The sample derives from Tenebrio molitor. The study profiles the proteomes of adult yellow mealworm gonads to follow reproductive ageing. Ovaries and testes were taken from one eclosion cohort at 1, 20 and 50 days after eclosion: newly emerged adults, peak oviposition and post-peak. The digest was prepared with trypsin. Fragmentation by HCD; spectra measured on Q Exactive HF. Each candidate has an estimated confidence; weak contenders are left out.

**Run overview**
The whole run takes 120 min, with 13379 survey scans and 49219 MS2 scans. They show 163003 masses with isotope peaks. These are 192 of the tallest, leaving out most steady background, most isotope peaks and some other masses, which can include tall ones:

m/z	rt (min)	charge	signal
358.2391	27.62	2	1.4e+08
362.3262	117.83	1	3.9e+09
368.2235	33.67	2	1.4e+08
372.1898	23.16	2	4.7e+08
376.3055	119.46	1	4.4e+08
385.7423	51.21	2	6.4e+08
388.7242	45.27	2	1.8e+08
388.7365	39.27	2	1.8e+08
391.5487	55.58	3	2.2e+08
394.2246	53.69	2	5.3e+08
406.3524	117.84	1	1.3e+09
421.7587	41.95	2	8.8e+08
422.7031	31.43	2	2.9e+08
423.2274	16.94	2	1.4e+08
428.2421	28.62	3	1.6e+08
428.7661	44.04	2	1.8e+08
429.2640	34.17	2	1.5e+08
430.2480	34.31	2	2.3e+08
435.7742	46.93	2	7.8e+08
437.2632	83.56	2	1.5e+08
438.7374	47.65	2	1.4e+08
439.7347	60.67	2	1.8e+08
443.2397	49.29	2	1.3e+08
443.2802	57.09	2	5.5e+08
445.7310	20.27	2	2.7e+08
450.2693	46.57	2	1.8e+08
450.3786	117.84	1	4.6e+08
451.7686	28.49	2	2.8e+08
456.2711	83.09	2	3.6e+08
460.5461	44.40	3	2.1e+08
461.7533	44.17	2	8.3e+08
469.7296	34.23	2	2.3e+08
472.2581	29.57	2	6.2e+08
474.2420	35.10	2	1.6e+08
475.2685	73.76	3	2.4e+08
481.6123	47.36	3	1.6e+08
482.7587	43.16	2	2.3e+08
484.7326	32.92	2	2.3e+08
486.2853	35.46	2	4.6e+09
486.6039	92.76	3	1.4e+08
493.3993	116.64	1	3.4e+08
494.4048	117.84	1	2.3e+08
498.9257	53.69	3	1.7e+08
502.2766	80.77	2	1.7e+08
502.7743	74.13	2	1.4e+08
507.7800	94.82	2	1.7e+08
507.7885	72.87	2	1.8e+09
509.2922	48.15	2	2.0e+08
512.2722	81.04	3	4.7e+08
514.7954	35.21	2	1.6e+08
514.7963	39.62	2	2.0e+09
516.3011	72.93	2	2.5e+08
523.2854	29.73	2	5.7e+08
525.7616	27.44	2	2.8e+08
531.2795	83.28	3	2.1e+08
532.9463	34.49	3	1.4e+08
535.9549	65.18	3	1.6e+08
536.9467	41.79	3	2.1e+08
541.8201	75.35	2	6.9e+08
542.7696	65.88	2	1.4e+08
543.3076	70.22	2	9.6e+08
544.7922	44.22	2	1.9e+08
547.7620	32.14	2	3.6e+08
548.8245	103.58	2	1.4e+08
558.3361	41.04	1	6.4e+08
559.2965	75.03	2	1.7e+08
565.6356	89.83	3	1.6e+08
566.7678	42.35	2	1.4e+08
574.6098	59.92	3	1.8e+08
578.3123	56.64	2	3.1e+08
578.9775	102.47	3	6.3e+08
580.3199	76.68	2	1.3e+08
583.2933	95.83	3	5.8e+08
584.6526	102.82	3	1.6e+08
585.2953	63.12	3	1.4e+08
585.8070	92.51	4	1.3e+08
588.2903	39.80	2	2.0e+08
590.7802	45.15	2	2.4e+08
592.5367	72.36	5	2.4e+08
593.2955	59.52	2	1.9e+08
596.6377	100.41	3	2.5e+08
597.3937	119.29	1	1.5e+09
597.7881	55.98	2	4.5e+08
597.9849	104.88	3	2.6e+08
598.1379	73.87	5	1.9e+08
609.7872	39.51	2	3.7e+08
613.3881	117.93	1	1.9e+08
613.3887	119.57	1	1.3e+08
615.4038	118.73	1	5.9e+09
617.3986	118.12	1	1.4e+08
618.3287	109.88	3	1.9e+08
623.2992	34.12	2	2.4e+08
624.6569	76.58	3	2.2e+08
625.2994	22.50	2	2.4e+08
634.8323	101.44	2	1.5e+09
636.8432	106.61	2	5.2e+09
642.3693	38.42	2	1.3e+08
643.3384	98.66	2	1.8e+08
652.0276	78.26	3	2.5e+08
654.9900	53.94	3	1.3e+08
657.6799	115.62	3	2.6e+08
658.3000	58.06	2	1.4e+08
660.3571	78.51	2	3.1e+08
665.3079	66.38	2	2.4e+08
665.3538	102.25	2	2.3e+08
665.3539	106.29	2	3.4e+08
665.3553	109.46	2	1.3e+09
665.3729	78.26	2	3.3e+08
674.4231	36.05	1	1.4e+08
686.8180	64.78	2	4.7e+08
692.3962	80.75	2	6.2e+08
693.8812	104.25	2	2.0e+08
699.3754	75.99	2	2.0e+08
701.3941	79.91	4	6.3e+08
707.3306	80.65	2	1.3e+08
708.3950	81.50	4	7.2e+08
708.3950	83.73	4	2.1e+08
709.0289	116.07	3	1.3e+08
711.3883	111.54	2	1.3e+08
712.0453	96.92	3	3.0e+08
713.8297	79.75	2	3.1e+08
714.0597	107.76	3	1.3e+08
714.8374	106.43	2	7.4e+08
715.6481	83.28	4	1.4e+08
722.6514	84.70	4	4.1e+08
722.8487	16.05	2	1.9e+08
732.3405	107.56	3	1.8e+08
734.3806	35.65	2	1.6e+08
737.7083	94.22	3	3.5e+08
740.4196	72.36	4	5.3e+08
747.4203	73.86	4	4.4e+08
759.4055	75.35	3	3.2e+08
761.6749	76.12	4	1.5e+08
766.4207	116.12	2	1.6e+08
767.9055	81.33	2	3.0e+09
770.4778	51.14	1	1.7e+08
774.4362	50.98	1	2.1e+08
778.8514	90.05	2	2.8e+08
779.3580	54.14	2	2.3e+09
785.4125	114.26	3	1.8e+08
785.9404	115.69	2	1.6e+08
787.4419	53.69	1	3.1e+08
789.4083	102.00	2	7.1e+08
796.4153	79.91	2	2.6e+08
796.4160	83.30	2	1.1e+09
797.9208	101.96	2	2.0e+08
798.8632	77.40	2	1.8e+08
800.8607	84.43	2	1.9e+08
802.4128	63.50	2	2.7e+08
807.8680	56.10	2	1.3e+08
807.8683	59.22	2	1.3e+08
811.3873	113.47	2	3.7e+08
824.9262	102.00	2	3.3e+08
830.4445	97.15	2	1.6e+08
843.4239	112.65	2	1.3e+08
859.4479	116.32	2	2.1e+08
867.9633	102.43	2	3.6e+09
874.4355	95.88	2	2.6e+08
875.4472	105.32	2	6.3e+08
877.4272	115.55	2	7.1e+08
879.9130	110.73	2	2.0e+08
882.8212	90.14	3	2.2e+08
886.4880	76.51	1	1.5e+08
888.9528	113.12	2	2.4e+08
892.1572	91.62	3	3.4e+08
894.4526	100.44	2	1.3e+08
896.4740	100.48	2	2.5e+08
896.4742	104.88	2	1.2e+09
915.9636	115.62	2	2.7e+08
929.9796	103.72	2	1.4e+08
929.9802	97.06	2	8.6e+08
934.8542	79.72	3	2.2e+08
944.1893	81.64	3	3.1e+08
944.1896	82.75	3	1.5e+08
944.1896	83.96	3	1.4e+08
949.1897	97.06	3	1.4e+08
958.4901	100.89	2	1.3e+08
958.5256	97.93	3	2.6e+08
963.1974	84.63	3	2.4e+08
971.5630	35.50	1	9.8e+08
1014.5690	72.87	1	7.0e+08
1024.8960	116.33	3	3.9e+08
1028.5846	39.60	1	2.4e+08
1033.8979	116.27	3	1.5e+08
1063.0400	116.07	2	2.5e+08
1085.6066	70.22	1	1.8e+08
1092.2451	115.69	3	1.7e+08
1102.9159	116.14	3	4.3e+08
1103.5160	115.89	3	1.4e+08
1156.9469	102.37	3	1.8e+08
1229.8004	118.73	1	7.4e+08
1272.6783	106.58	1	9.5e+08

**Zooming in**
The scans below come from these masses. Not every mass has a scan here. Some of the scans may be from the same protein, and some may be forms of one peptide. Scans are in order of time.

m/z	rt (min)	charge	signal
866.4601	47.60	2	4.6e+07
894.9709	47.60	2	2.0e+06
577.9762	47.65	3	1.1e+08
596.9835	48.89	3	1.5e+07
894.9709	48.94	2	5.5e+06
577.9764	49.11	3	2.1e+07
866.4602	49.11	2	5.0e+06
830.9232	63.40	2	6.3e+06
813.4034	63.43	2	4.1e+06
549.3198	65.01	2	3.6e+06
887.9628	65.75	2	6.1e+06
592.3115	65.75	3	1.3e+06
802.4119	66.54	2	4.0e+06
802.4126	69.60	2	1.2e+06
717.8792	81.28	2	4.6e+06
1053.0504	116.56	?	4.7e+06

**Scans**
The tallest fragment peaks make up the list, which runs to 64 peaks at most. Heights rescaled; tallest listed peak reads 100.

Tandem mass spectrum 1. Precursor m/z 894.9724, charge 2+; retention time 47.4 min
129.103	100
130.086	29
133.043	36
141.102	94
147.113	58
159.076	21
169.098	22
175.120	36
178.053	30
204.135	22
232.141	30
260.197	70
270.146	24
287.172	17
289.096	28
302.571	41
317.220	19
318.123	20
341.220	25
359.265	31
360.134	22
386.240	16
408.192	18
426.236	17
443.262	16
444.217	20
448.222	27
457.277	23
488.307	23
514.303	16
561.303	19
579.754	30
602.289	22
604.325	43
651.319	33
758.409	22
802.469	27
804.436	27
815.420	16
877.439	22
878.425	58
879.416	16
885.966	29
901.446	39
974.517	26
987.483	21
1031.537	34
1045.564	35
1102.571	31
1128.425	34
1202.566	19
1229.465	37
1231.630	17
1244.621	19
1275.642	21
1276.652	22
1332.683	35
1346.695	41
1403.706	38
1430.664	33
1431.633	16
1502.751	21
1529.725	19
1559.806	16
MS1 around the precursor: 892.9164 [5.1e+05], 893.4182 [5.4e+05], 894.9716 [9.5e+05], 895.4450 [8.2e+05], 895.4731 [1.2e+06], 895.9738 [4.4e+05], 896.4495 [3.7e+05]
ID: KTGVATEAGD[+57.0215]TNVEVLK
Confidence: more likely than not, 80%
Lower-ranked matches: KTGVATE[+57.0215]AGDTNVEVLK - less likely, 10%
The fragments leave the site open.
From: Uncharacterized protein (GEV33_002021, A0A8J6HU37)
Identified fragments for the first candidate:
129.103	100	y1-H2O
130.086	29	y1-NH3
133.043	36	n/a
141.102	94	n/a
147.113	58	y1
159.076	21	n/a
169.098	22	n/a
175.120	36	n/a
178.053	30	n/a
204.135	22	n/a
232.141	30	n/a
260.197	70	y2
270.146	24	b3-NH3
287.172	17	b3
289.096	28	n/a
302.571	41	n/a
317.220	19	n/a
318.123	20	n/a
341.220	25	n/a
359.265	31	y3
360.134	22	n/a
386.240	16	b4
408.192	18	n/a
426.236	17	n/a
443.262	16	n/a
444.217	20	n/a
448.222	27	n/a
457.277	23	b5
488.307	23	y4
514.303	16	n/a
561.303	19	n/a
579.754	30	n/a
602.289	22	n/a
604.325	43	n/a
651.319	33	b13++
758.409	22	b8
802.469	27	y7
804.436	27	n/a
815.420	16	b9
877.439	22	n/a
878.425	58	n/a
879.416	16	n/a
885.966	29	parent-H2O++
901.446	39	n/a
974.517	26	y8
987.483	21	b10
1031.537	34	y9
1045.564	35	n/a
1102.571	31	y10
1128.425	34	n/a
1202.566	19	b12
1229.465	37	n/a
1231.630	17	y11
1244.621	19	n/a
1275.642	21	n/a
1276.652	22	n/a
1332.683	35	y12
1346.695	41	n/a
1403.706	38	y13
1430.664	33	b14
1431.633	16	n/a
1502.751	21	y14
1529.725	19	b15
1559.806	16	y15

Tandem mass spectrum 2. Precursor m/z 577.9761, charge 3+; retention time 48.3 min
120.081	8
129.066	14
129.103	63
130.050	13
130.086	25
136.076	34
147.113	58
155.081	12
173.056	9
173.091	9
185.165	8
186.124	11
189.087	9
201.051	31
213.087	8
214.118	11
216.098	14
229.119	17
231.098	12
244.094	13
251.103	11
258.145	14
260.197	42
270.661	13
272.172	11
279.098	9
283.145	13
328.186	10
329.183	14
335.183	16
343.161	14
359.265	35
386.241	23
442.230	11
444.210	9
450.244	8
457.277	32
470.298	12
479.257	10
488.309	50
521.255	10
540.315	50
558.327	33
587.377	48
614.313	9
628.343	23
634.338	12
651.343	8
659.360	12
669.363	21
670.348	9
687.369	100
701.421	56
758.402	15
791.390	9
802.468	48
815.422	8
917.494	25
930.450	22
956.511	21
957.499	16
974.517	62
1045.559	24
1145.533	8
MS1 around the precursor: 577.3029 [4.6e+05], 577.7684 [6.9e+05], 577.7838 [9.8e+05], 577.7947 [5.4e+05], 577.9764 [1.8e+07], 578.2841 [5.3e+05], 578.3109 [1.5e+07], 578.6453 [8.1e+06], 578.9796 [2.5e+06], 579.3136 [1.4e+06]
ID: KTGVATEAGDTNVEVLK
Confidence: almost certain, 99%
Lower-ranked matches: none close
From: Uncharacterized protein (GEV33_002021, A0A8J6HU37)
Identified fragments:
120.081	8	n/a
129.066	14	int. AG
129.103	63	y1-H2O
130.050	13	n/a
130.086	25	y1-NH3
136.076	34	n/a
147.113	58	y1
155.081	12	int. AT-H2O
173.056	9	int. GD
173.091	9	int. AT
185.165	8	n/a
186.124	11	int. NV-CO
189.087	9	n/a
201.051	31	n/a
213.087	8	int. TE-H2O
214.118	11	int. NV
216.098	14	int. TN
229.119	17	int. VE
231.098	12	int. TE
244.094	13	int. AGD
251.103	11	n/a
258.145	14	int. TGV
260.197	42	y2
270.661	13	b6-H2O++
272.172	11	n/a
279.098	9	n/a
283.145	13	n/a
328.186	10	int. VEV
329.183	14	int. TGVA
335.183	16	b7-H2O++
343.161	14	int. NVE
359.265	35	y3
386.241	23	b4
442.230	11	int. NVEV
444.210	9	int. TNVE
450.244	8	y8-H2O++
457.277	32	b5
470.298	12	y4-H2O
479.257	10	n/a
488.309	50	y4
521.255	10	n/a
540.315	50	b6-H2O
558.327	33	b6
587.377	48	y5
614.313	9	n/a
628.343	23	n/a
634.338	12	n/a
651.343	8	n/a
659.360	12	n/a
669.363	21	b7-H2O
670.348	9	b7-NH3
687.369	100	b7
701.421	56	y6
758.402	15	b8
791.390	9	n/a
802.468	48	y7
815.422	8	b9
917.494	25	y8
930.450	22	b10
956.511	21	y9-H2O
957.499	16	n/a
974.517	62	y9
1045.559	24	y10
1145.533	8	n/a

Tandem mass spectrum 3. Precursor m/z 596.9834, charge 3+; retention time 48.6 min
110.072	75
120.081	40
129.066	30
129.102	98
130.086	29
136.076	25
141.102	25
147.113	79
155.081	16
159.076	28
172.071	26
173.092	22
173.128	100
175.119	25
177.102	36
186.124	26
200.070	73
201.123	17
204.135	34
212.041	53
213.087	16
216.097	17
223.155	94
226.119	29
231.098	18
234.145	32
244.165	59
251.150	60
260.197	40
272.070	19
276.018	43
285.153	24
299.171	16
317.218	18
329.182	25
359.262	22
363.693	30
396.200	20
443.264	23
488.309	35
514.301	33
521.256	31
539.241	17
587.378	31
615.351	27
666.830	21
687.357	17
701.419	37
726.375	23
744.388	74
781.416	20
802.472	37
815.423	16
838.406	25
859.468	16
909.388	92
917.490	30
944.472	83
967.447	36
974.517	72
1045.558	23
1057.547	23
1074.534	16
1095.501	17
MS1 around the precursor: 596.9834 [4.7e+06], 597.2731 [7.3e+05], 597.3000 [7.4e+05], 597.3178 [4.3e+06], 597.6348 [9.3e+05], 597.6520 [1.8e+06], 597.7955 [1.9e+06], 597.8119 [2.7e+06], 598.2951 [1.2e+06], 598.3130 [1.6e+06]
Relative to scan 2, this peptide measures about 57.02 Da heavier. Shared peaks include that scan's y3, y4, y5, y6, y7, y8, y9 and y10. Shifted by that mass: that scan's b4 to 443.26, b5 to 514.30, b6 to 615.35, b7 to 744.39, b8 to 815.42.
ID: [+57.0215]-KTGVATEAGDTNVEVLK
Confidence: highly likely, 85%
Lower-ranked matches: none close
From: Uncharacterized protein (GEV33_002021, A0A8J6HU37)
Identified fragments:
110.072	75	n/a
120.081	40	n/a
129.066	30	n/a
129.102	98	y1-H2O
130.086	29	y1-NH3
136.076	25	n/a
141.102	25	n/a
147.113	79	y1
155.081	16	n/a
159.076	28	n/a
172.071	26	n/a
173.092	22	n/a
173.128	100	n/a
175.119	25	n/a
177.102	36	n/a
186.124	26	b1
200.070	73	n/a
201.123	17	n/a
204.135	34	n/a
212.041	53	n/a
213.087	16	n/a
216.097	17	n/a
223.155	94	n/a
226.119	29	n/a
231.098	18	n/a
234.145	32	n/a
244.165	59	n/a
251.150	60	n/a
260.197	40	y2
272.070	19	n/a
276.018	43	n/a
285.153	24	n/a
299.171	16	b6-H2O++
317.218	18	n/a
329.182	25	int. TGVA
359.262	22	y3
363.693	30	b7-H2O++
396.200	20	n/a
443.264	23	b4
488.309	35	y4
514.301	33	b5
521.256	31	n/a
539.241	17	n/a
587.378	31	y5
615.351	27	b6
666.830	21	n/a
687.357	17	n/a
701.419	37	y6
726.375	23	b7-H2O
744.388	74	b7
781.416	20	n/a
802.472	37	y7
815.423	16	b8
838.406	25	n/a
859.468	16	n/a
909.388	92	n/a
917.490	30	y8
944.472	83	n/a
967.447	36	n/a
974.517	72	y9
1045.558	23	y10
1057.547	23	n/a
1074.534	16	n/a
1095.501	17	n/a

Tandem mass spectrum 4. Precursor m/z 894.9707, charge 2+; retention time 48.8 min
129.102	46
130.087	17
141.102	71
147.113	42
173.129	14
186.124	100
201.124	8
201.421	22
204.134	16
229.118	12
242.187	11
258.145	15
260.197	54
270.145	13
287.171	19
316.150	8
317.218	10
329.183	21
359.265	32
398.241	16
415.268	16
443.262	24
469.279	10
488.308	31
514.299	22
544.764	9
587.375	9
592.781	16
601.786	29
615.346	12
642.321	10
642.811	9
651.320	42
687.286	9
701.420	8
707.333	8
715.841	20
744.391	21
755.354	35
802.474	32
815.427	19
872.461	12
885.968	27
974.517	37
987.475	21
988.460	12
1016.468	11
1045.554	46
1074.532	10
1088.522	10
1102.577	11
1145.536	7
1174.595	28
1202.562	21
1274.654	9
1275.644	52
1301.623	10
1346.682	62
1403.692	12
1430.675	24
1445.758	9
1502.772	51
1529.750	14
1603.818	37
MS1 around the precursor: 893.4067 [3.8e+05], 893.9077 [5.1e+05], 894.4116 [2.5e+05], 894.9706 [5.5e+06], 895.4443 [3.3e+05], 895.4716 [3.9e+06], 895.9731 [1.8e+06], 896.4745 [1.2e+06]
The same neutral mass as scan 3, at another charge and at about the same time. Recurring here: scan 3's y2, y3, y4, y5, y6, y7, y9 and y10.
ID: [+57.0215]-KTGVATEAGDTNVEVLK
Confidence: more likely than not, 70%
Lower-ranked matches: K[+57.0215]TGVATEAGDTNVEVLK - less likely, 20%
The fragments leave the site open.
From: Uncharacterized protein (GEV33_002021, A0A8J6HU37)
Identified fragments for the first candidate:
129.102	46	y1-H2O
130.087	17	y1-NH3
141.102	71	n/a
147.113	42	y1
173.129	14	n/a
186.124	100	b1
201.124	8	int. VE-CO
201.421	22	n/a
204.134	16	n/a
229.118	12	int. VE
242.187	11	y2-H2O
258.145	15	int. TGV
260.197	54	y2
270.145	13	b2-NH3
287.171	19	b2
316.150	8	n/a
317.218	10	n/a
329.183	21	int. TGVA
359.265	32	y3
398.241	16	n/a
415.268	16	a4
443.262	24	b4
469.279	10	n/a
488.308	31	y4
514.299	22	b5
544.764	9	b11++
587.375	9	y5
592.781	16	b12-H2O++
601.786	29	b12++
615.346	12	b6
642.321	10	b13-H2O++
642.811	9	b13-NH3++
651.320	42	b13++
687.286	9	n/a
701.420	8	y6
707.333	8	b14-NH3++
715.841	20	b14++
744.391	21	b7
755.354	35	n/a
802.474	32	y7
815.427	19	b8
872.461	12	n/a
885.968	27	parent-H2O++
974.517	37	y9
987.475	21	b10
988.460	12	n/a
1016.468	11	n/a
1045.554	46	y10
1074.532	10	n/a
1088.522	10	b11
1102.577	11	n/a
1145.536	7	n/a
1174.595	28	y11
1202.562	21	b12
1274.654	9	n/a
1275.644	52	y12
1301.623	10	b13
1346.682	62	y13
1403.692	12	n/a
1430.675	24	b14
1445.758	9	y14
1502.772	51	y15
1529.750	14	b15
1603.818	37	y16

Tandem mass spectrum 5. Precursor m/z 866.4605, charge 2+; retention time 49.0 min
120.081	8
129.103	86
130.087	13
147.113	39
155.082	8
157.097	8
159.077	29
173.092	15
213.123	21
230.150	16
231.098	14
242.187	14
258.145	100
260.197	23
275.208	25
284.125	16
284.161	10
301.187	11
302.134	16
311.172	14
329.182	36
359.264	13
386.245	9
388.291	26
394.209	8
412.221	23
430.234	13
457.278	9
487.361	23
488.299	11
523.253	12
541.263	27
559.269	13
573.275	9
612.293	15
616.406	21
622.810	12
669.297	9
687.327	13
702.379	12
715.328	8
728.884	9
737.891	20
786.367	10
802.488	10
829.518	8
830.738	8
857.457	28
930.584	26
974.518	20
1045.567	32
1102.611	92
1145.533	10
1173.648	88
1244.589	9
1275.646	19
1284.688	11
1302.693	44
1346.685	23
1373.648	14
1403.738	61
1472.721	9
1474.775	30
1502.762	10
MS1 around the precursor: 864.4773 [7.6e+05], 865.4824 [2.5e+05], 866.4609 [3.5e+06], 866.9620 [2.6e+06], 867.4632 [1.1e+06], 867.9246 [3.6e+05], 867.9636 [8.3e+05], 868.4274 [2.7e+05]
The same neutral mass and time as scan 2, whose b4, b5, y2, y3, y4, y9 and y10 are here too. So this is probably the same peptide, although on its own this scan gives no match.
ID: no peptide assigned

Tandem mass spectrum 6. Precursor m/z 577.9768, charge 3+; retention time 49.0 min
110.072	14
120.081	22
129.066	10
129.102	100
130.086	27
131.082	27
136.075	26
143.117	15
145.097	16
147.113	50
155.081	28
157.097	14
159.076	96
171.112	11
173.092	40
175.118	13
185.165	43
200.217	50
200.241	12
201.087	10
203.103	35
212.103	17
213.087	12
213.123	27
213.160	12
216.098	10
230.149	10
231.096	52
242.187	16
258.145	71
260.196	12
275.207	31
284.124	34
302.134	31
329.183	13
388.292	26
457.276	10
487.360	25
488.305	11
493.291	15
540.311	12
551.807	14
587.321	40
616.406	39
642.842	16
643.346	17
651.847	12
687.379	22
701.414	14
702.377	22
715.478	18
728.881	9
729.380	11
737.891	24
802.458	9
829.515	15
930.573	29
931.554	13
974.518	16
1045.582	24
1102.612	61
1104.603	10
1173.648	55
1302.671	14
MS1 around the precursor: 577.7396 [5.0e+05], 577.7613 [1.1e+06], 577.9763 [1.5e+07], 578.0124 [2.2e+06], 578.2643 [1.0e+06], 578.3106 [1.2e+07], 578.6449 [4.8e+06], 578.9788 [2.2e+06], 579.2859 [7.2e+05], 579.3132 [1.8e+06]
The same neutral mass and time as scan 2, whose b5, b7, y2, y4, y6, y7, y9 and y10 are here too. So this is probably the same peptide, although on its own this scan gives no match.
ID: no reliable match

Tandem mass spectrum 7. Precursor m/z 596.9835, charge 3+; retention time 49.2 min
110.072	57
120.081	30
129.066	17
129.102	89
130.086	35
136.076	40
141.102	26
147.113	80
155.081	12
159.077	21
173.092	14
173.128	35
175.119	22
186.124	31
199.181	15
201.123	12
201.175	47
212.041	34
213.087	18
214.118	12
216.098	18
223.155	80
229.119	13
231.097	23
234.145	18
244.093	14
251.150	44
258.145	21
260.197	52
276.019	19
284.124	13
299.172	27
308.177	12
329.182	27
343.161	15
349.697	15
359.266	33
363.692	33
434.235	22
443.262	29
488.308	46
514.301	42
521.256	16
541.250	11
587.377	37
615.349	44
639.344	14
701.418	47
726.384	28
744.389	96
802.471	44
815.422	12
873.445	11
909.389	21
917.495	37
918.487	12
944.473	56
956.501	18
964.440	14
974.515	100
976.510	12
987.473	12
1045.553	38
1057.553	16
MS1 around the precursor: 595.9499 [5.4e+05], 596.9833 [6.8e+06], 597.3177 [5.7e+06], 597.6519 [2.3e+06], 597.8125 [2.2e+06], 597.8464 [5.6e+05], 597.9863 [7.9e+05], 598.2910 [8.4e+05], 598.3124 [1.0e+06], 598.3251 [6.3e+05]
The same precursor as scan 3. Recurring here: that scan's y3, y4, y5, y6, y7, y8, y9 and y10.
ID: [+57.0215]-KTGVATEAGDTNVEVLK
Confidence: highly likely, 85%
Lower-ranked matches: none close
From: Uncharacterized protein (GEV33_002021, A0A8J6HU37)
Identified fragments:
110.072	57	n/a
120.081	30	n/a
129.066	17	int. AG
129.102	89	y1-H2O
130.086	35	y1-NH3
136.076	40	n/a
141.102	26	n/a
147.113	80	y1
155.081	12	int. AT-H2O
159.077	21	int. TG
173.092	14	int. AT
173.128	35	n/a
175.119	22	n/a
186.124	31	b1
199.181	15	n/a
201.123	12	int. VE-CO
201.175	47	n/a
212.041	34	n/a
213.087	18	int. TE-H2O
214.118	12	int. NV
216.098	18	int. TN
223.155	80	n/a
229.119	13	int. VE
231.097	23	int. TE
234.145	18	n/a
244.093	14	int. AGD
251.150	44	n/a
258.145	21	int. TGV
260.197	52	y2
276.019	19	n/a
284.124	13	n/a
299.172	27	b6-H2O++
308.177	12	b6++
329.182	27	int. TGVA
343.161	15	int. NVE
349.697	15	n/a
359.266	33	y3
363.692	33	b7-H2O++
434.235	22	n/a
443.262	29	b4
488.308	46	y4
514.301	42	b5
521.256	16	n/a
541.250	11	n/a
587.377	37	y5
615.349	44	b6
639.344	14	n/a
701.418	47	y6
726.384	28	b7-H2O
744.389	96	b7
802.471	44	y7
815.422	12	b8
873.445	11	n/a
909.389	21	n/a
917.495	37	y8
918.487	12	n/a
944.473	56	n/a
956.501	18	y9-H2O
964.440	14	n/a
974.515	100	y9
976.510	12	n/a
987.473	12	b10
1045.553	38	y10
1057.553	16	n/a

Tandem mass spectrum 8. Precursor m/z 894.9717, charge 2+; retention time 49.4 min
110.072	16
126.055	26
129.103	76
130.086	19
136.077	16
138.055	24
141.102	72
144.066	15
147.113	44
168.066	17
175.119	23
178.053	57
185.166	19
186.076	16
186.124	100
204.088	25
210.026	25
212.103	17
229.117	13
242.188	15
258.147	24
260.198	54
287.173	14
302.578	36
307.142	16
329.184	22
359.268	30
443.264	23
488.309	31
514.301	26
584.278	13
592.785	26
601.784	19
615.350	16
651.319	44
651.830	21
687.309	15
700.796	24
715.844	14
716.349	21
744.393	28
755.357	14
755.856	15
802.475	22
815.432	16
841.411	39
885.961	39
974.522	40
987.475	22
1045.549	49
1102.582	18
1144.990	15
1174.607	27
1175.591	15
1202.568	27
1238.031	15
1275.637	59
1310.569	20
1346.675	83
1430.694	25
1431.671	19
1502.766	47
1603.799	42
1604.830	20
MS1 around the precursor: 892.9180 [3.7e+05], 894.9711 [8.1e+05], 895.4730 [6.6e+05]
The same neutral mass as scan 7, in a different charge state and at about the same time. Shared peaks include scan 7's b10, y1, y2, y3, y4, y7, y9 and y10.
ID: [+57.0215]-KTGVATEAGDTNVEVLK
Confidence: more likely than not, 70%
Lower-ranked matches: K[+57.0215]TGVATEAGDTNVEVLK - less likely, 20%
The fragments leave the site open.
From: Uncharacterized protein (GEV33_002021, A0A8J6HU37)
Identified fragments for the first candidate:
110.072	16	n/a
126.055	26	n/a
129.103	76	y1-H2O
130.086	19	y1-NH3
136.077	16	n/a
138.055	24	n/a
141.102	72	n/a
144.066	15	n/a
147.113	44	y1
168.066	17	n/a
175.119	23	n/a
178.053	57	n/a
185.166	19	n/a
186.076	16	n/a
186.124	100	b1
204.088	25	n/a
210.026	25	n/a
212.103	17	n/a
229.117	13	int. VE
242.188	15	y2-H2O
258.147	24	int. TGV
260.198	54	y2
287.173	14	b2
302.578	36	n/a
307.142	16	n/a
329.184	22	int. TGVA
359.268	30	y3
443.264	23	b4
488.309	31	y4
514.301	26	b5
584.278	13	n/a
592.785	26	b12-H2O++
601.784	19	b12++
615.350	16	b6
651.319	44	b13++
651.830	21	n/a
687.309	15	n/a
700.796	24	n/a
715.844	14	b14++
716.349	21	b14++ isotope
744.393	28	b7
755.357	14	n/a
755.856	15	n/a
802.475	22	y7
815.432	16	b8
841.411	39	n/a
885.961	39	parent-H2O++
974.522	40	y9
987.475	22	b10
1045.549	49	y10
1102.582	18	n/a
1144.990	15	n/a
1174.607	27	y11
1175.591	15	n/a
1202.568	27	b12
1238.031	15	n/a
1275.637	59	y12
1310.569	20	n/a
1346.675	83	y13
1430.694	25	b14
1431.671	19	n/a
1502.766	47	y15
1603.799	42	y16
1604.830	20	n/a

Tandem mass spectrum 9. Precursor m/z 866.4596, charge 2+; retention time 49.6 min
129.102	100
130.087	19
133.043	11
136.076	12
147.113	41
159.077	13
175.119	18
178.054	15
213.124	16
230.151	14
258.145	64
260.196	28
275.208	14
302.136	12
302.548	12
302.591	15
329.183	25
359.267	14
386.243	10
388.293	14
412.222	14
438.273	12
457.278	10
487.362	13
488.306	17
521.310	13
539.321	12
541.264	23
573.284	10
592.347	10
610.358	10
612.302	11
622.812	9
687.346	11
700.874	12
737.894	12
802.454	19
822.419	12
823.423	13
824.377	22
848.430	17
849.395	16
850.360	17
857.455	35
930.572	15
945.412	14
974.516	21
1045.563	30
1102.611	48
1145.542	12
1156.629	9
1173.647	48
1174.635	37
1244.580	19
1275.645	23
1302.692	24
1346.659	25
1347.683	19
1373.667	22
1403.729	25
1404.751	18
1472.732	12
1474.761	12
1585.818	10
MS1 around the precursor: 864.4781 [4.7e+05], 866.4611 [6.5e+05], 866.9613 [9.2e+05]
The same neutral mass as scan 2, in a different charge state. Shared peaks include that scan's b5, y1, y2, y3, y4, y7, y9 and y10.
ID: KTGVATEAGDTNVEVLK
Confidence: almost certain, 99%
Lower-ranked matches: none close
From: Uncharacterized protein (GEV33_002021, A0A8J6HU37)
Identified fragments:
129.102	100	y1-H2O
130.087	19	y1-NH3
133.043	11	n/a
136.076	12	n/a
147.113	41	y1
159.077	13	n/a
175.119	18	n/a
178.054	15	n/a
213.124	16	b2-NH3
230.151	14	b2
258.145	64	int. TGV
260.196	28	y2
275.208	14	n/a
302.136	12	int. ATE
302.548	12	n/a
302.591	15	n/a
329.183	25	int. TGVA
359.267	14	y3
386.243	10	b4
388.293	14	n/a
412.222	14	n/a
438.273	12	n/a
457.278	10	b5
487.362	13	n/a
488.306	17	y4
521.310	13	n/a
539.321	12	n/a
541.264	23	n/a
573.284	10	b12++
592.347	10	n/a
610.358	10	n/a
612.302	11	n/a
622.812	9	b13++
687.346	11	n/a
700.874	12	n/a
737.894	12	n/a
802.454	19	y7
822.419	12	n/a
823.423	13	n/a
824.377	22	n/a
848.430	17	n/a
849.395	16	n/a
850.360	17	n/a
857.455	35	parent-H2O++
930.572	15	n/a
945.412	14	n/a
974.516	21	y9
1045.563	30	y10
1102.611	48	n/a
1145.542	12	b12
1156.629	9	n/a
1173.647	48	n/a
1174.635	37	n/a
1244.580	19	n/a
1275.645	23	y12
1302.692	24	n/a
1346.659	25	y13
1347.683	19	n/a
1373.667	22	b14
1403.729	25	n/a
1404.751	18	n/a
1472.732	12	b15
1474.761	12	n/a
1585.818	10	b16

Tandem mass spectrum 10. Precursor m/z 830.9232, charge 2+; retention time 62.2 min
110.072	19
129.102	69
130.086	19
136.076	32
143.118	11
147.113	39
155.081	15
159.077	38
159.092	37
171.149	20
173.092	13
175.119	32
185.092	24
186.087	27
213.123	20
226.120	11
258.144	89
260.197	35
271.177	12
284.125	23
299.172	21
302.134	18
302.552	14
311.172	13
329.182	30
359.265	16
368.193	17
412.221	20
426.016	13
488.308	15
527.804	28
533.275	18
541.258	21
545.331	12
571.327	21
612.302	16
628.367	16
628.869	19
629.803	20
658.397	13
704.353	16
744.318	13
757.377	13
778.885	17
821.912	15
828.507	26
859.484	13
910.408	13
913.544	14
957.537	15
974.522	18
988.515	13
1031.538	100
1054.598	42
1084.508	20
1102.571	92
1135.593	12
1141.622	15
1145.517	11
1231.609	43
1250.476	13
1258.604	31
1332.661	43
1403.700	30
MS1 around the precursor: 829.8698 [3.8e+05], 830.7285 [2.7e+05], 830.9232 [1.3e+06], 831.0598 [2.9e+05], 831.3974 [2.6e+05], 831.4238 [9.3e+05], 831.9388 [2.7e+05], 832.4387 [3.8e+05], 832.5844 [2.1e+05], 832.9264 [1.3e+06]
Compared with scan 9, this peptide measures about 71.07 Da lighter. Shared peaks include that scan's y1, y2 and y3. Moved by the same mass: that scan's b2 to 159.08.
ID: TGVATEAGDTNVE[+57.0215]VLK
Confidence: more likely than not, 65%
Lower-ranked matches: none close
From: Uncharacterized protein (GEV33_002021, A0A8J6HU37), if the peptide is right
Identified fragments:
110.072	19	n/a
129.102	69	y1-H2O
130.086	19	y1-NH3
136.076	32	n/a
143.118	11	n/a
147.113	39	y1
155.081	15	int. AT-H2O
159.077	38	b2
159.092	37	n/a
171.149	20	n/a
173.092	13	int. AT
175.119	32	n/a
185.092	24	n/a
186.087	27	n/a
213.123	20	n/a
226.120	11	n/a
258.144	89	b3
260.197	35	y2
271.177	12	n/a
284.125	23	int. ATE-H2O
299.172	21	n/a
302.134	18	int. ATE
302.552	14	n/a
311.172	13	b4-H2O
329.182	30	b4
359.265	16	y3
368.193	17	n/a
412.221	20	b5-H2O
426.016	13	n/a
488.308	15	n/a
527.804	28	n/a
533.275	18	n/a
541.258	21	b6-H2O
545.331	12	y4
571.327	21	n/a
612.302	16	b7-H2O
628.367	16	n/a
628.869	19	n/a
629.803	20	n/a
658.397	13	n/a
704.353	16	n/a
744.318	13	n/a
757.377	13	n/a
778.885	17	n/a
821.912	15	parent-H2O++
828.507	26	n/a
859.484	13	y7
910.408	13	n/a
913.544	14	n/a
957.537	15	n/a
974.522	18	y8
988.515	13	n/a
1031.538	100	y9
1054.598	42	n/a
1084.508	20	n/a
1102.571	92	y10
1135.593	12	n/a
1141.622	15	n/a
1145.517	11	n/a
1231.609	43	y11
1250.476	13	n/a
1258.604	31	n/a
1332.661	43	y12
1403.700	30	y13

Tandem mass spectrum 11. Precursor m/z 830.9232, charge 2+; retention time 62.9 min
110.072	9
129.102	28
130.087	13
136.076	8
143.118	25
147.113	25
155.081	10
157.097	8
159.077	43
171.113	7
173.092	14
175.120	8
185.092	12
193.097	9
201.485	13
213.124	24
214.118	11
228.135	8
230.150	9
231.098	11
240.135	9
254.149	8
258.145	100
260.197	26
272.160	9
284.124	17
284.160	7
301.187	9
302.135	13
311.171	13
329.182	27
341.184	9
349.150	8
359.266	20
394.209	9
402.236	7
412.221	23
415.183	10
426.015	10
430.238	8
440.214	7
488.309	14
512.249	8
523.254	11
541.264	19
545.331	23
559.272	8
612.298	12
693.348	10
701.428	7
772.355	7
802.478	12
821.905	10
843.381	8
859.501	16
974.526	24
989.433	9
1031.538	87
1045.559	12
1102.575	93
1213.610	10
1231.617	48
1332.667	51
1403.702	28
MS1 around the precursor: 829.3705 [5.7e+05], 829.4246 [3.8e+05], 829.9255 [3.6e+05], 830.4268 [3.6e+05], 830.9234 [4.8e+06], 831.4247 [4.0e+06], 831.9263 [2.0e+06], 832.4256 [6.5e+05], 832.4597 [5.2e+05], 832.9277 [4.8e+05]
ID: not identified

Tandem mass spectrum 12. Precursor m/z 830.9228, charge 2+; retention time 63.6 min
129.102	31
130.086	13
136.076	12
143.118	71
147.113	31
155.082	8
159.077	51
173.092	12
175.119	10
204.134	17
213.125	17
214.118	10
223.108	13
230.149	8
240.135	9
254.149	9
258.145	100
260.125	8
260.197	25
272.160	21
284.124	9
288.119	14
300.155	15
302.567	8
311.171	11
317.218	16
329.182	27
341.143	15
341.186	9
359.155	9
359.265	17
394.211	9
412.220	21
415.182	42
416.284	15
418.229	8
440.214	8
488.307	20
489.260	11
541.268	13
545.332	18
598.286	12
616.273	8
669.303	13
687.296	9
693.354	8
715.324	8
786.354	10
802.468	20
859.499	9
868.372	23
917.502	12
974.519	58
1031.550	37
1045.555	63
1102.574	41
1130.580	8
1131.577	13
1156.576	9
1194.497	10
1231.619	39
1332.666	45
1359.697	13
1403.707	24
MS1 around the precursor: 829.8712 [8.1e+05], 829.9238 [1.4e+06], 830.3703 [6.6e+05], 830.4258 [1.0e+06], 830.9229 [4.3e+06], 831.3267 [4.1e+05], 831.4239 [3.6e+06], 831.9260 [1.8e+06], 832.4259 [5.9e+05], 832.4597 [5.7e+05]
Against scan 9, the neutral mass is about 71.07 Da lighter. Shared peaks include scan 9's y1, y2, y3, y4, y7, y9 and y10. Moved by the same mass: scan 9's b2 to 159.08.
ID: TGVATE[+57.0215]AGDTNVEVLK
Confidence: more likely than not, 65%
Lower-ranked matches: TGVATEAGD[+57.0215]TNVEVLK - less likely, 5%
The fragments leave the site open.
From: Uncharacterized protein (GEV33_002021, A0A8J6HU37), if the peptide is right
Identified fragments for the first candidate:
129.102	31	y1-H2O
130.086	13	y1-NH3
136.076	12	n/a
143.118	71	n/a
147.113	31	y1
155.082	8	int. AT-H2O
159.077	51	b2
173.092	12	int. AT
175.119	10	n/a
204.134	17	n/a
213.125	17	n/a
214.118	10	int. NV
223.108	13	n/a
230.149	8	a3
240.135	9	b3-H2O
254.149	9	int. VAT-H2O
258.145	100	b3
260.125	8	int. TE[+57.0215]-CO
260.197	25	y2
272.160	21	int. VAT
284.124	9	n/a
288.119	14	int. TE[+57.0215]
300.155	15	n/a
302.567	8	n/a
311.171	11	b4-H2O
317.218	16	n/a
329.182	27	b4
341.143	15	n/a
341.186	9	n/a
359.155	9	int. ATE[+57.0215]
359.265	17	y3
394.211	9	n/a
412.220	21	b5-H2O
415.182	42	n/a
416.284	15	n/a
418.229	8	n/a
440.214	8	n/a
488.307	20	y4
489.260	11	n/a
541.268	13	n/a
545.332	18	n/a
598.286	12	b6-H2O
616.273	8	n/a
669.303	13	n/a
687.296	9	n/a
693.354	8	y13-H2O++
715.324	8	n/a
786.354	10	n/a
802.468	20	y7
859.499	9	n/a
868.372	23	n/a
917.502	12	y8
974.519	58	y9
1031.550	37	n/a
1045.555	63	y10
1102.574	41	n/a
1130.580	8	n/a
1131.577	13	n/a
1156.576	9	n/a
1194.497	10	n/a
1231.619	39	y11
1332.666	45	y12
1359.697	13	n/a
1403.707	24	y13

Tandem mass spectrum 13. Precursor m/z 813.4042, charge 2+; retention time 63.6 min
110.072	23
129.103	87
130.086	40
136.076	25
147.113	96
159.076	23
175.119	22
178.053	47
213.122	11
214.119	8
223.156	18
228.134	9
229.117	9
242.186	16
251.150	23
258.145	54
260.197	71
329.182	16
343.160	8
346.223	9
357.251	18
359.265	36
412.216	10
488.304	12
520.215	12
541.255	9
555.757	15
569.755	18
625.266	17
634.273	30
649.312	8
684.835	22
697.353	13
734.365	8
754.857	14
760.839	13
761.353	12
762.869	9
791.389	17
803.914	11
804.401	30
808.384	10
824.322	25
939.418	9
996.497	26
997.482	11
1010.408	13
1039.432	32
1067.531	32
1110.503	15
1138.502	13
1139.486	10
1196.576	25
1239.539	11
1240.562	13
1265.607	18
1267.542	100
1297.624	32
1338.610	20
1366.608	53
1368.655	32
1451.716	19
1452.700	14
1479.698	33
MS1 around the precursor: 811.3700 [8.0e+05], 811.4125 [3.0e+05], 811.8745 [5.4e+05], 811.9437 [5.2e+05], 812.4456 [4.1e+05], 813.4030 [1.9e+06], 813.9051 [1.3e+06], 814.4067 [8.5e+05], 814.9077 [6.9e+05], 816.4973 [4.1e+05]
Compared with scan 9, this peptide measures about 106.11 Da lighter. The peaks in common include scan 9's y1, y2, y3 and y4. Shifted by that mass: scan 9's b12 to 1039.43 (b11 here), b14 to 1267.54 (b13 here), b15 to 1366.61 (b14 here), b16 to 1479.70 (b15 here).
ID: TGVATEAGDTNVEVLK plus a sodium ion in place of a proton (+21.982 Da), site not determined
Confidence: highly likely, 90%
Lower-ranked matches: none close
From: Uncharacterized protein (GEV33_002021, A0A8J6HU37)
Identified fragments:
110.072	23	n/a
129.103	87	y1-H2O
130.086	40	y1-NH3
136.076	25	n/a
147.113	96	y1
159.076	23	b2
175.119	22	n/a
178.053	47	n/a
213.122	11	n/a
214.119	8	int. NV
223.156	18	n/a
228.134	9	int. GVA
229.117	9	int. VE
242.186	16	y2-H2O
251.150	23	n/a
258.145	54	b3
260.197	71	y2
329.182	16	b4
343.160	8	int. NVE
346.223	9	n/a
357.251	18	n/a
359.265	36	y3
412.216	10	b5-H2O
488.304	12	y4
520.215	12	n/a
541.255	9	b6-H2O
555.757	15	n/a
569.755	18	n/a
625.266	17	n/a
634.273	30	n/a
649.312	8	y12++
684.835	22	y13++
697.353	13	n/a
734.365	8	y14++
754.857	14	n/a
760.839	13	n/a
761.353	12	n/a
762.869	9	n/a
791.389	17	n/a
803.914	11	n/a
804.401	30	parent-H2O++
808.384	10	n/a
824.322	25	n/a
939.418	9	n/a
996.497	26	y9
997.482	11	n/a
1010.408	13	n/a
1039.432	32	b11
1067.531	32	y10
1110.503	15	a12
1138.502	13	b12
1139.486	10	n/a
1196.576	25	y11
1239.539	11	a13
1240.562	13	n/a
1265.607	18	n/a
1267.542	100	b13
1297.624	32	y12
1338.610	20	a14
1366.608	53	b14
1368.655	32	y13
1451.716	19	n/a
1452.700	14	n/a
1479.698	33	b15

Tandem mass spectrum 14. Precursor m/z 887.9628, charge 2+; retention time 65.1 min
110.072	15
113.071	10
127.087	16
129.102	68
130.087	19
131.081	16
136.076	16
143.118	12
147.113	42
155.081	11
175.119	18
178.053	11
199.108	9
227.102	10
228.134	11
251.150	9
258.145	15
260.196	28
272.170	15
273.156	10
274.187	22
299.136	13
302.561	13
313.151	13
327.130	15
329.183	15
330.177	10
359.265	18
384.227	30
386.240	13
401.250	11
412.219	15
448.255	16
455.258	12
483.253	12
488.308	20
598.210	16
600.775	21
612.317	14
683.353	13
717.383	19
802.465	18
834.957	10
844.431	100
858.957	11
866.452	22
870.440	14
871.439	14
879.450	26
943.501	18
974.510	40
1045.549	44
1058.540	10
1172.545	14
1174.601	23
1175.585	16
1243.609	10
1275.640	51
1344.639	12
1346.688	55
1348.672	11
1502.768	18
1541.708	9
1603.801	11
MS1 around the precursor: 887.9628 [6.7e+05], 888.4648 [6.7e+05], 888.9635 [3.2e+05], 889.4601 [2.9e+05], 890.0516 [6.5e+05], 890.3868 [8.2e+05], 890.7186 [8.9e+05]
Compared with scan 3, this peptide measures about 14.02 Da lighter. The peaks in common include that scan's y1, y2, y3, y4, y7, y9 and y10.
ID: [+43.0058]-KTGVATEAGDTNVEVLK
Confidence: highly likely, 90%
Lower-ranked matches: none close
From: Uncharacterized protein (GEV33_002021, A0A8J6HU37)
Identified fragments:
110.072	15	n/a
113.071	10	n/a
127.087	16	n/a
129.102	68	y1-H2O
130.087	19	y1-NH3
131.081	16	n/a
136.076	16	n/a
143.118	12	n/a
147.113	42	y1
155.081	11	n/a
175.119	18	n/a
178.053	11	n/a
199.108	9	n/a
227.102	10	n/a
228.134	11	int. GVA
251.150	9	n/a
258.145	15	int. TGV
260.196	28	y2
272.170	15	n/a
273.156	10	b2
274.187	22	n/a
299.136	13	n/a
302.561	13	n/a
313.151	13	b3-NH3
327.130	15	n/a
329.183	15	int. TGVA
330.177	10	b3
359.265	18	y3
384.227	30	n/a
386.240	13	n/a
401.250	11	n/a
412.219	15	b4-NH3
448.255	16	n/a
455.258	12	n/a
483.253	12	b5-NH3
488.308	20	y4
598.210	16	n/a
600.775	21	n/a
612.317	14	n/a
683.353	13	n/a
717.383	19	n/a
802.465	18	y7
834.957	10	n/a
844.431	100	n/a
858.957	11	n/a
866.452	22	n/a
870.440	14	n/a
871.439	14	n/a
879.450	26	parent-NH3++
943.501	18	n/a
974.510	40	y9
1045.549	44	y10
1058.540	10	n/a
1172.545	14	n/a
1174.601	23	y11
1175.585	16	n/a
1243.609	10	n/a
1275.640	51	y12
1344.639	12	n/a
1346.688	55	y13
1348.672	11	n/a
1502.768	18	y15
1541.708	9	n/a
1603.801	11	y16

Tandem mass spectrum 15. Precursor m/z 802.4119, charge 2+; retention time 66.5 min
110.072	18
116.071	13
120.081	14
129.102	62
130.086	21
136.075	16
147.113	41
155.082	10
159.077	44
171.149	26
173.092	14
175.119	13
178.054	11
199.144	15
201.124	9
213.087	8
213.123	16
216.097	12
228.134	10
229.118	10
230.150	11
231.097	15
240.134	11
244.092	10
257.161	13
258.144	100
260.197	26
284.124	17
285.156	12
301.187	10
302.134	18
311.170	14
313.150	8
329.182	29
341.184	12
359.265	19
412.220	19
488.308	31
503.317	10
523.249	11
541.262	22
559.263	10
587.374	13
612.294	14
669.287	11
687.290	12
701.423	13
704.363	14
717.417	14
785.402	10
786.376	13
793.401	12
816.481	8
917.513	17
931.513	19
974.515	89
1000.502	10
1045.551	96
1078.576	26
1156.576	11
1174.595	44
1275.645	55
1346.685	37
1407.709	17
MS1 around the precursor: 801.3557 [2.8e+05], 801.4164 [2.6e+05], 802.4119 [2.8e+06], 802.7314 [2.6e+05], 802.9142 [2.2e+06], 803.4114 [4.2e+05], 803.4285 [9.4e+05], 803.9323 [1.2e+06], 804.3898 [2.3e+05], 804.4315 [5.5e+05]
Against scan 13, the neutral mass is about 21.98 Da lighter. Shared peaks include that scan's b2, b3, b4, y1, y2, y3 and y4. Shifted by that mass: scan 13's y9 to 974.52, y10 to 1045.55, y11 to 1174.60, y12 to 1275.65, y13 to 1346.69.
ID: TGVATEAGDTNVEVLK
Confidence: almost certain, 99%
Lower-ranked matches: none close
From: Uncharacterized protein (GEV33_002021, A0A8J6HU37)
Identified fragments:
110.072	18	n/a
116.071	13	n/a
120.081	14	n/a
129.102	62	y1-H2O
130.086	21	y1-NH3
136.075	16	n/a
147.113	41	y1
155.082	10	int. AT-H2O
159.077	44	b2
171.149	26	n/a
173.092	14	int. AT
175.119	13	n/a
178.054	11	n/a
199.144	15	n/a
201.124	9	int. VE-CO
213.087	8	int. TE-H2O
213.123	16	n/a
216.097	12	int. TN
228.134	10	int. GVA
229.118	10	int. VE
230.150	11	a3
231.097	15	int. TE
240.134	11	b3-H2O
244.092	10	int. AGD
257.161	13	n/a
258.144	100	b3
260.197	26	y2
284.124	17	int. ATE-H2O
285.156	12	n/a
301.187	10	a4
302.134	18	int. ATE
311.170	14	b4-H2O
313.150	8	n/a
329.182	29	b4
341.184	12	n/a
359.265	19	y3
412.220	19	b5-H2O
488.308	31	y4
503.317	10	n/a
523.249	11	n/a
541.262	22	b6-H2O
559.263	10	n/a
587.374	13	y5
612.294	14	b7-H2O
669.287	11	n/a
687.290	12	n/a
701.423	13	y6
704.363	14	n/a
717.417	14	n/a
785.402	10	n/a
786.376	13	n/a
793.401	12	parent-H2O++
816.481	8	n/a
917.513	17	n/a
931.513	19	n/a
974.515	89	y9
1000.502	10	n/a
1045.551	96	y10
1078.576	26	n/a
1156.576	11	y11-H2O
1174.595	44	y11
1275.645	55	y12
1346.685	37	y13
1407.709	17	n/a

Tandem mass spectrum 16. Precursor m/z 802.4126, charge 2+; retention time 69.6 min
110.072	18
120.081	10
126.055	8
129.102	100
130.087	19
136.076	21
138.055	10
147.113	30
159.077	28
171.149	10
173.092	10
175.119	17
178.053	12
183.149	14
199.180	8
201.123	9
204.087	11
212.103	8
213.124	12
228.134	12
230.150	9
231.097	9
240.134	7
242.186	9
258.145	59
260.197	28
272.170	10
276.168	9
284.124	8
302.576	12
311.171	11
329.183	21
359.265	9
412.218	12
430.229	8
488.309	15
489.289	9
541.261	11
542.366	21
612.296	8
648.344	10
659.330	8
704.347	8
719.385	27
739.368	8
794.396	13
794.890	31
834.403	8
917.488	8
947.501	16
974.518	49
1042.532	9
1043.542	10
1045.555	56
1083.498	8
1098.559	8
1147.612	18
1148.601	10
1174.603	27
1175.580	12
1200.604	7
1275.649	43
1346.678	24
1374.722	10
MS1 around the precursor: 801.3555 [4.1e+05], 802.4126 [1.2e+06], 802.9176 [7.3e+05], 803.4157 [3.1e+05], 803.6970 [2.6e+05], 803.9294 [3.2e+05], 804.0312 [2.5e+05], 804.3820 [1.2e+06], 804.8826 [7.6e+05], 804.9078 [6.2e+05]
The same precursor as scan 15, but 3 min later. Recurring here: scan 15's y2, y3, y4, y9, y10, y11, y12 and y13.
ID: TGVATEAGDTNVEVLK
Confidence: almost certain, 99%
Lower-ranked matches: none close
From: Uncharacterized protein (GEV33_002021, A0A8J6HU37)
Identified fragments:
110.072	18	n/a
120.081	10	n/a
126.055	8	n/a
129.102	100	y1-H2O
130.087	19	y1-NH3
136.076	21	n/a
138.055	10	n/a
147.113	30	y1
159.077	28	b2
171.149	10	n/a
173.092	10	int. AT
175.119	17	n/a
178.053	12	n/a
183.149	14	n/a
199.180	8	n/a
201.123	9	n/a
204.087	11	n/a
212.103	8	n/a
213.124	12	n/a
228.134	12	int. GVA
230.150	9	a3
231.097	9	int. TE
240.134	7	b3-H2O
242.186	9	y2-H2O
258.145	59	b3
260.197	28	y2
272.170	10	n/a
276.168	9	n/a
284.124	8	n/a
302.576	12	n/a
311.171	11	b4-H2O
329.183	21	b4
359.265	9	y3
412.218	12	b5-H2O
430.229	8	b5
488.309	15	y4
489.289	9	n/a
541.261	11	b6-H2O
542.366	21	n/a
612.296	8	b7-H2O
648.344	10	n/a
659.330	8	n/a
704.347	8	n/a
719.385	27	n/a
739.368	8	n/a
794.396	13	n/a
794.890	31	n/a
834.403	8	n/a
917.488	8	y8
947.501	16	n/a
974.518	49	y9
1042.532	9	n/a
1043.542	10	n/a
1045.555	56	y10
1083.498	8	n/a
1098.559	8	n/a
1147.612	18	n/a
1148.601	10	n/a
1174.603	27	y11
1175.580	12	n/a
1200.604	7	n/a
1275.649	43	y12
1346.678	24	y13
1374.722	10	n/a

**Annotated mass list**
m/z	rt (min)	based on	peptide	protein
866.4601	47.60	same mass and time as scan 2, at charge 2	KTGVATEAGDTNVEVLK	Uncharacterized protein (A0A8J6HU37)
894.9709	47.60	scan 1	KTGVATEAGD[+57.0215]TNVEVLK (site uncertain)	Uncharacterized protein (A0A8J6HU37)
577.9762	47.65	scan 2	KTGVATEAGDTNVEVLK	Uncharacterized protein (A0A8J6HU37)
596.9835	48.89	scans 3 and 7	[+57.0215]-KTGVATEAGDTNVEVLK	Uncharacterized protein (A0A8J6HU37)
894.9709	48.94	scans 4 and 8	[+57.0215]-KTGVATEAGDTNVEVLK (site uncertain)	Uncharacterized protein (A0A8J6HU37)
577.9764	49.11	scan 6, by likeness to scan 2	KTGVATEAGDTNVEVLK	Uncharacterized protein (A0A8J6HU37)
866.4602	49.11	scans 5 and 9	KTGVATEAGDTNVEVLK	Uncharacterized protein (A0A8J6HU37)
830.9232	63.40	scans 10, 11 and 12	TGVATEAGDTNVE[+57.0215]VLK (uncertain)	Uncharacterized protein (A0A8J6HU37), if the peptide is right
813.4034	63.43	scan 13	TGVATEAGDTNVEVLK plus a sodium ion in place of a proton (+21.982 Da), site not determined	Uncharacterized protein (A0A8J6HU37)
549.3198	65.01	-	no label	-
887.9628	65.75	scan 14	[+43.0058]-KTGVATEAGDTNVEVLK	Uncharacterized protein (A0A8J6HU37)
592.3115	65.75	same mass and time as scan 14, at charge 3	[+43.0058]-KTGVATEAGDTNVEVLK	Uncharacterized protein (A0A8J6HU37)
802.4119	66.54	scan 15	TGVATEAGDTNVEVLK	Uncharacterized protein (A0A8J6HU37)
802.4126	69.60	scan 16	TGVATEAGDTNVEVLK	Uncharacterized protein (A0A8J6HU37)
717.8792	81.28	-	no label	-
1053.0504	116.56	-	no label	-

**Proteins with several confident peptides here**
- Scans 1, 2, 3, 4, 7, 8, 9, 13, 14, 15 and 16: 2 peptides of Uncharacterized protein (GEV33_002021, A0A8J6HU37). These scans cover residues 69-85 of its 405 residues. Scans 10 and 12 may belong here too.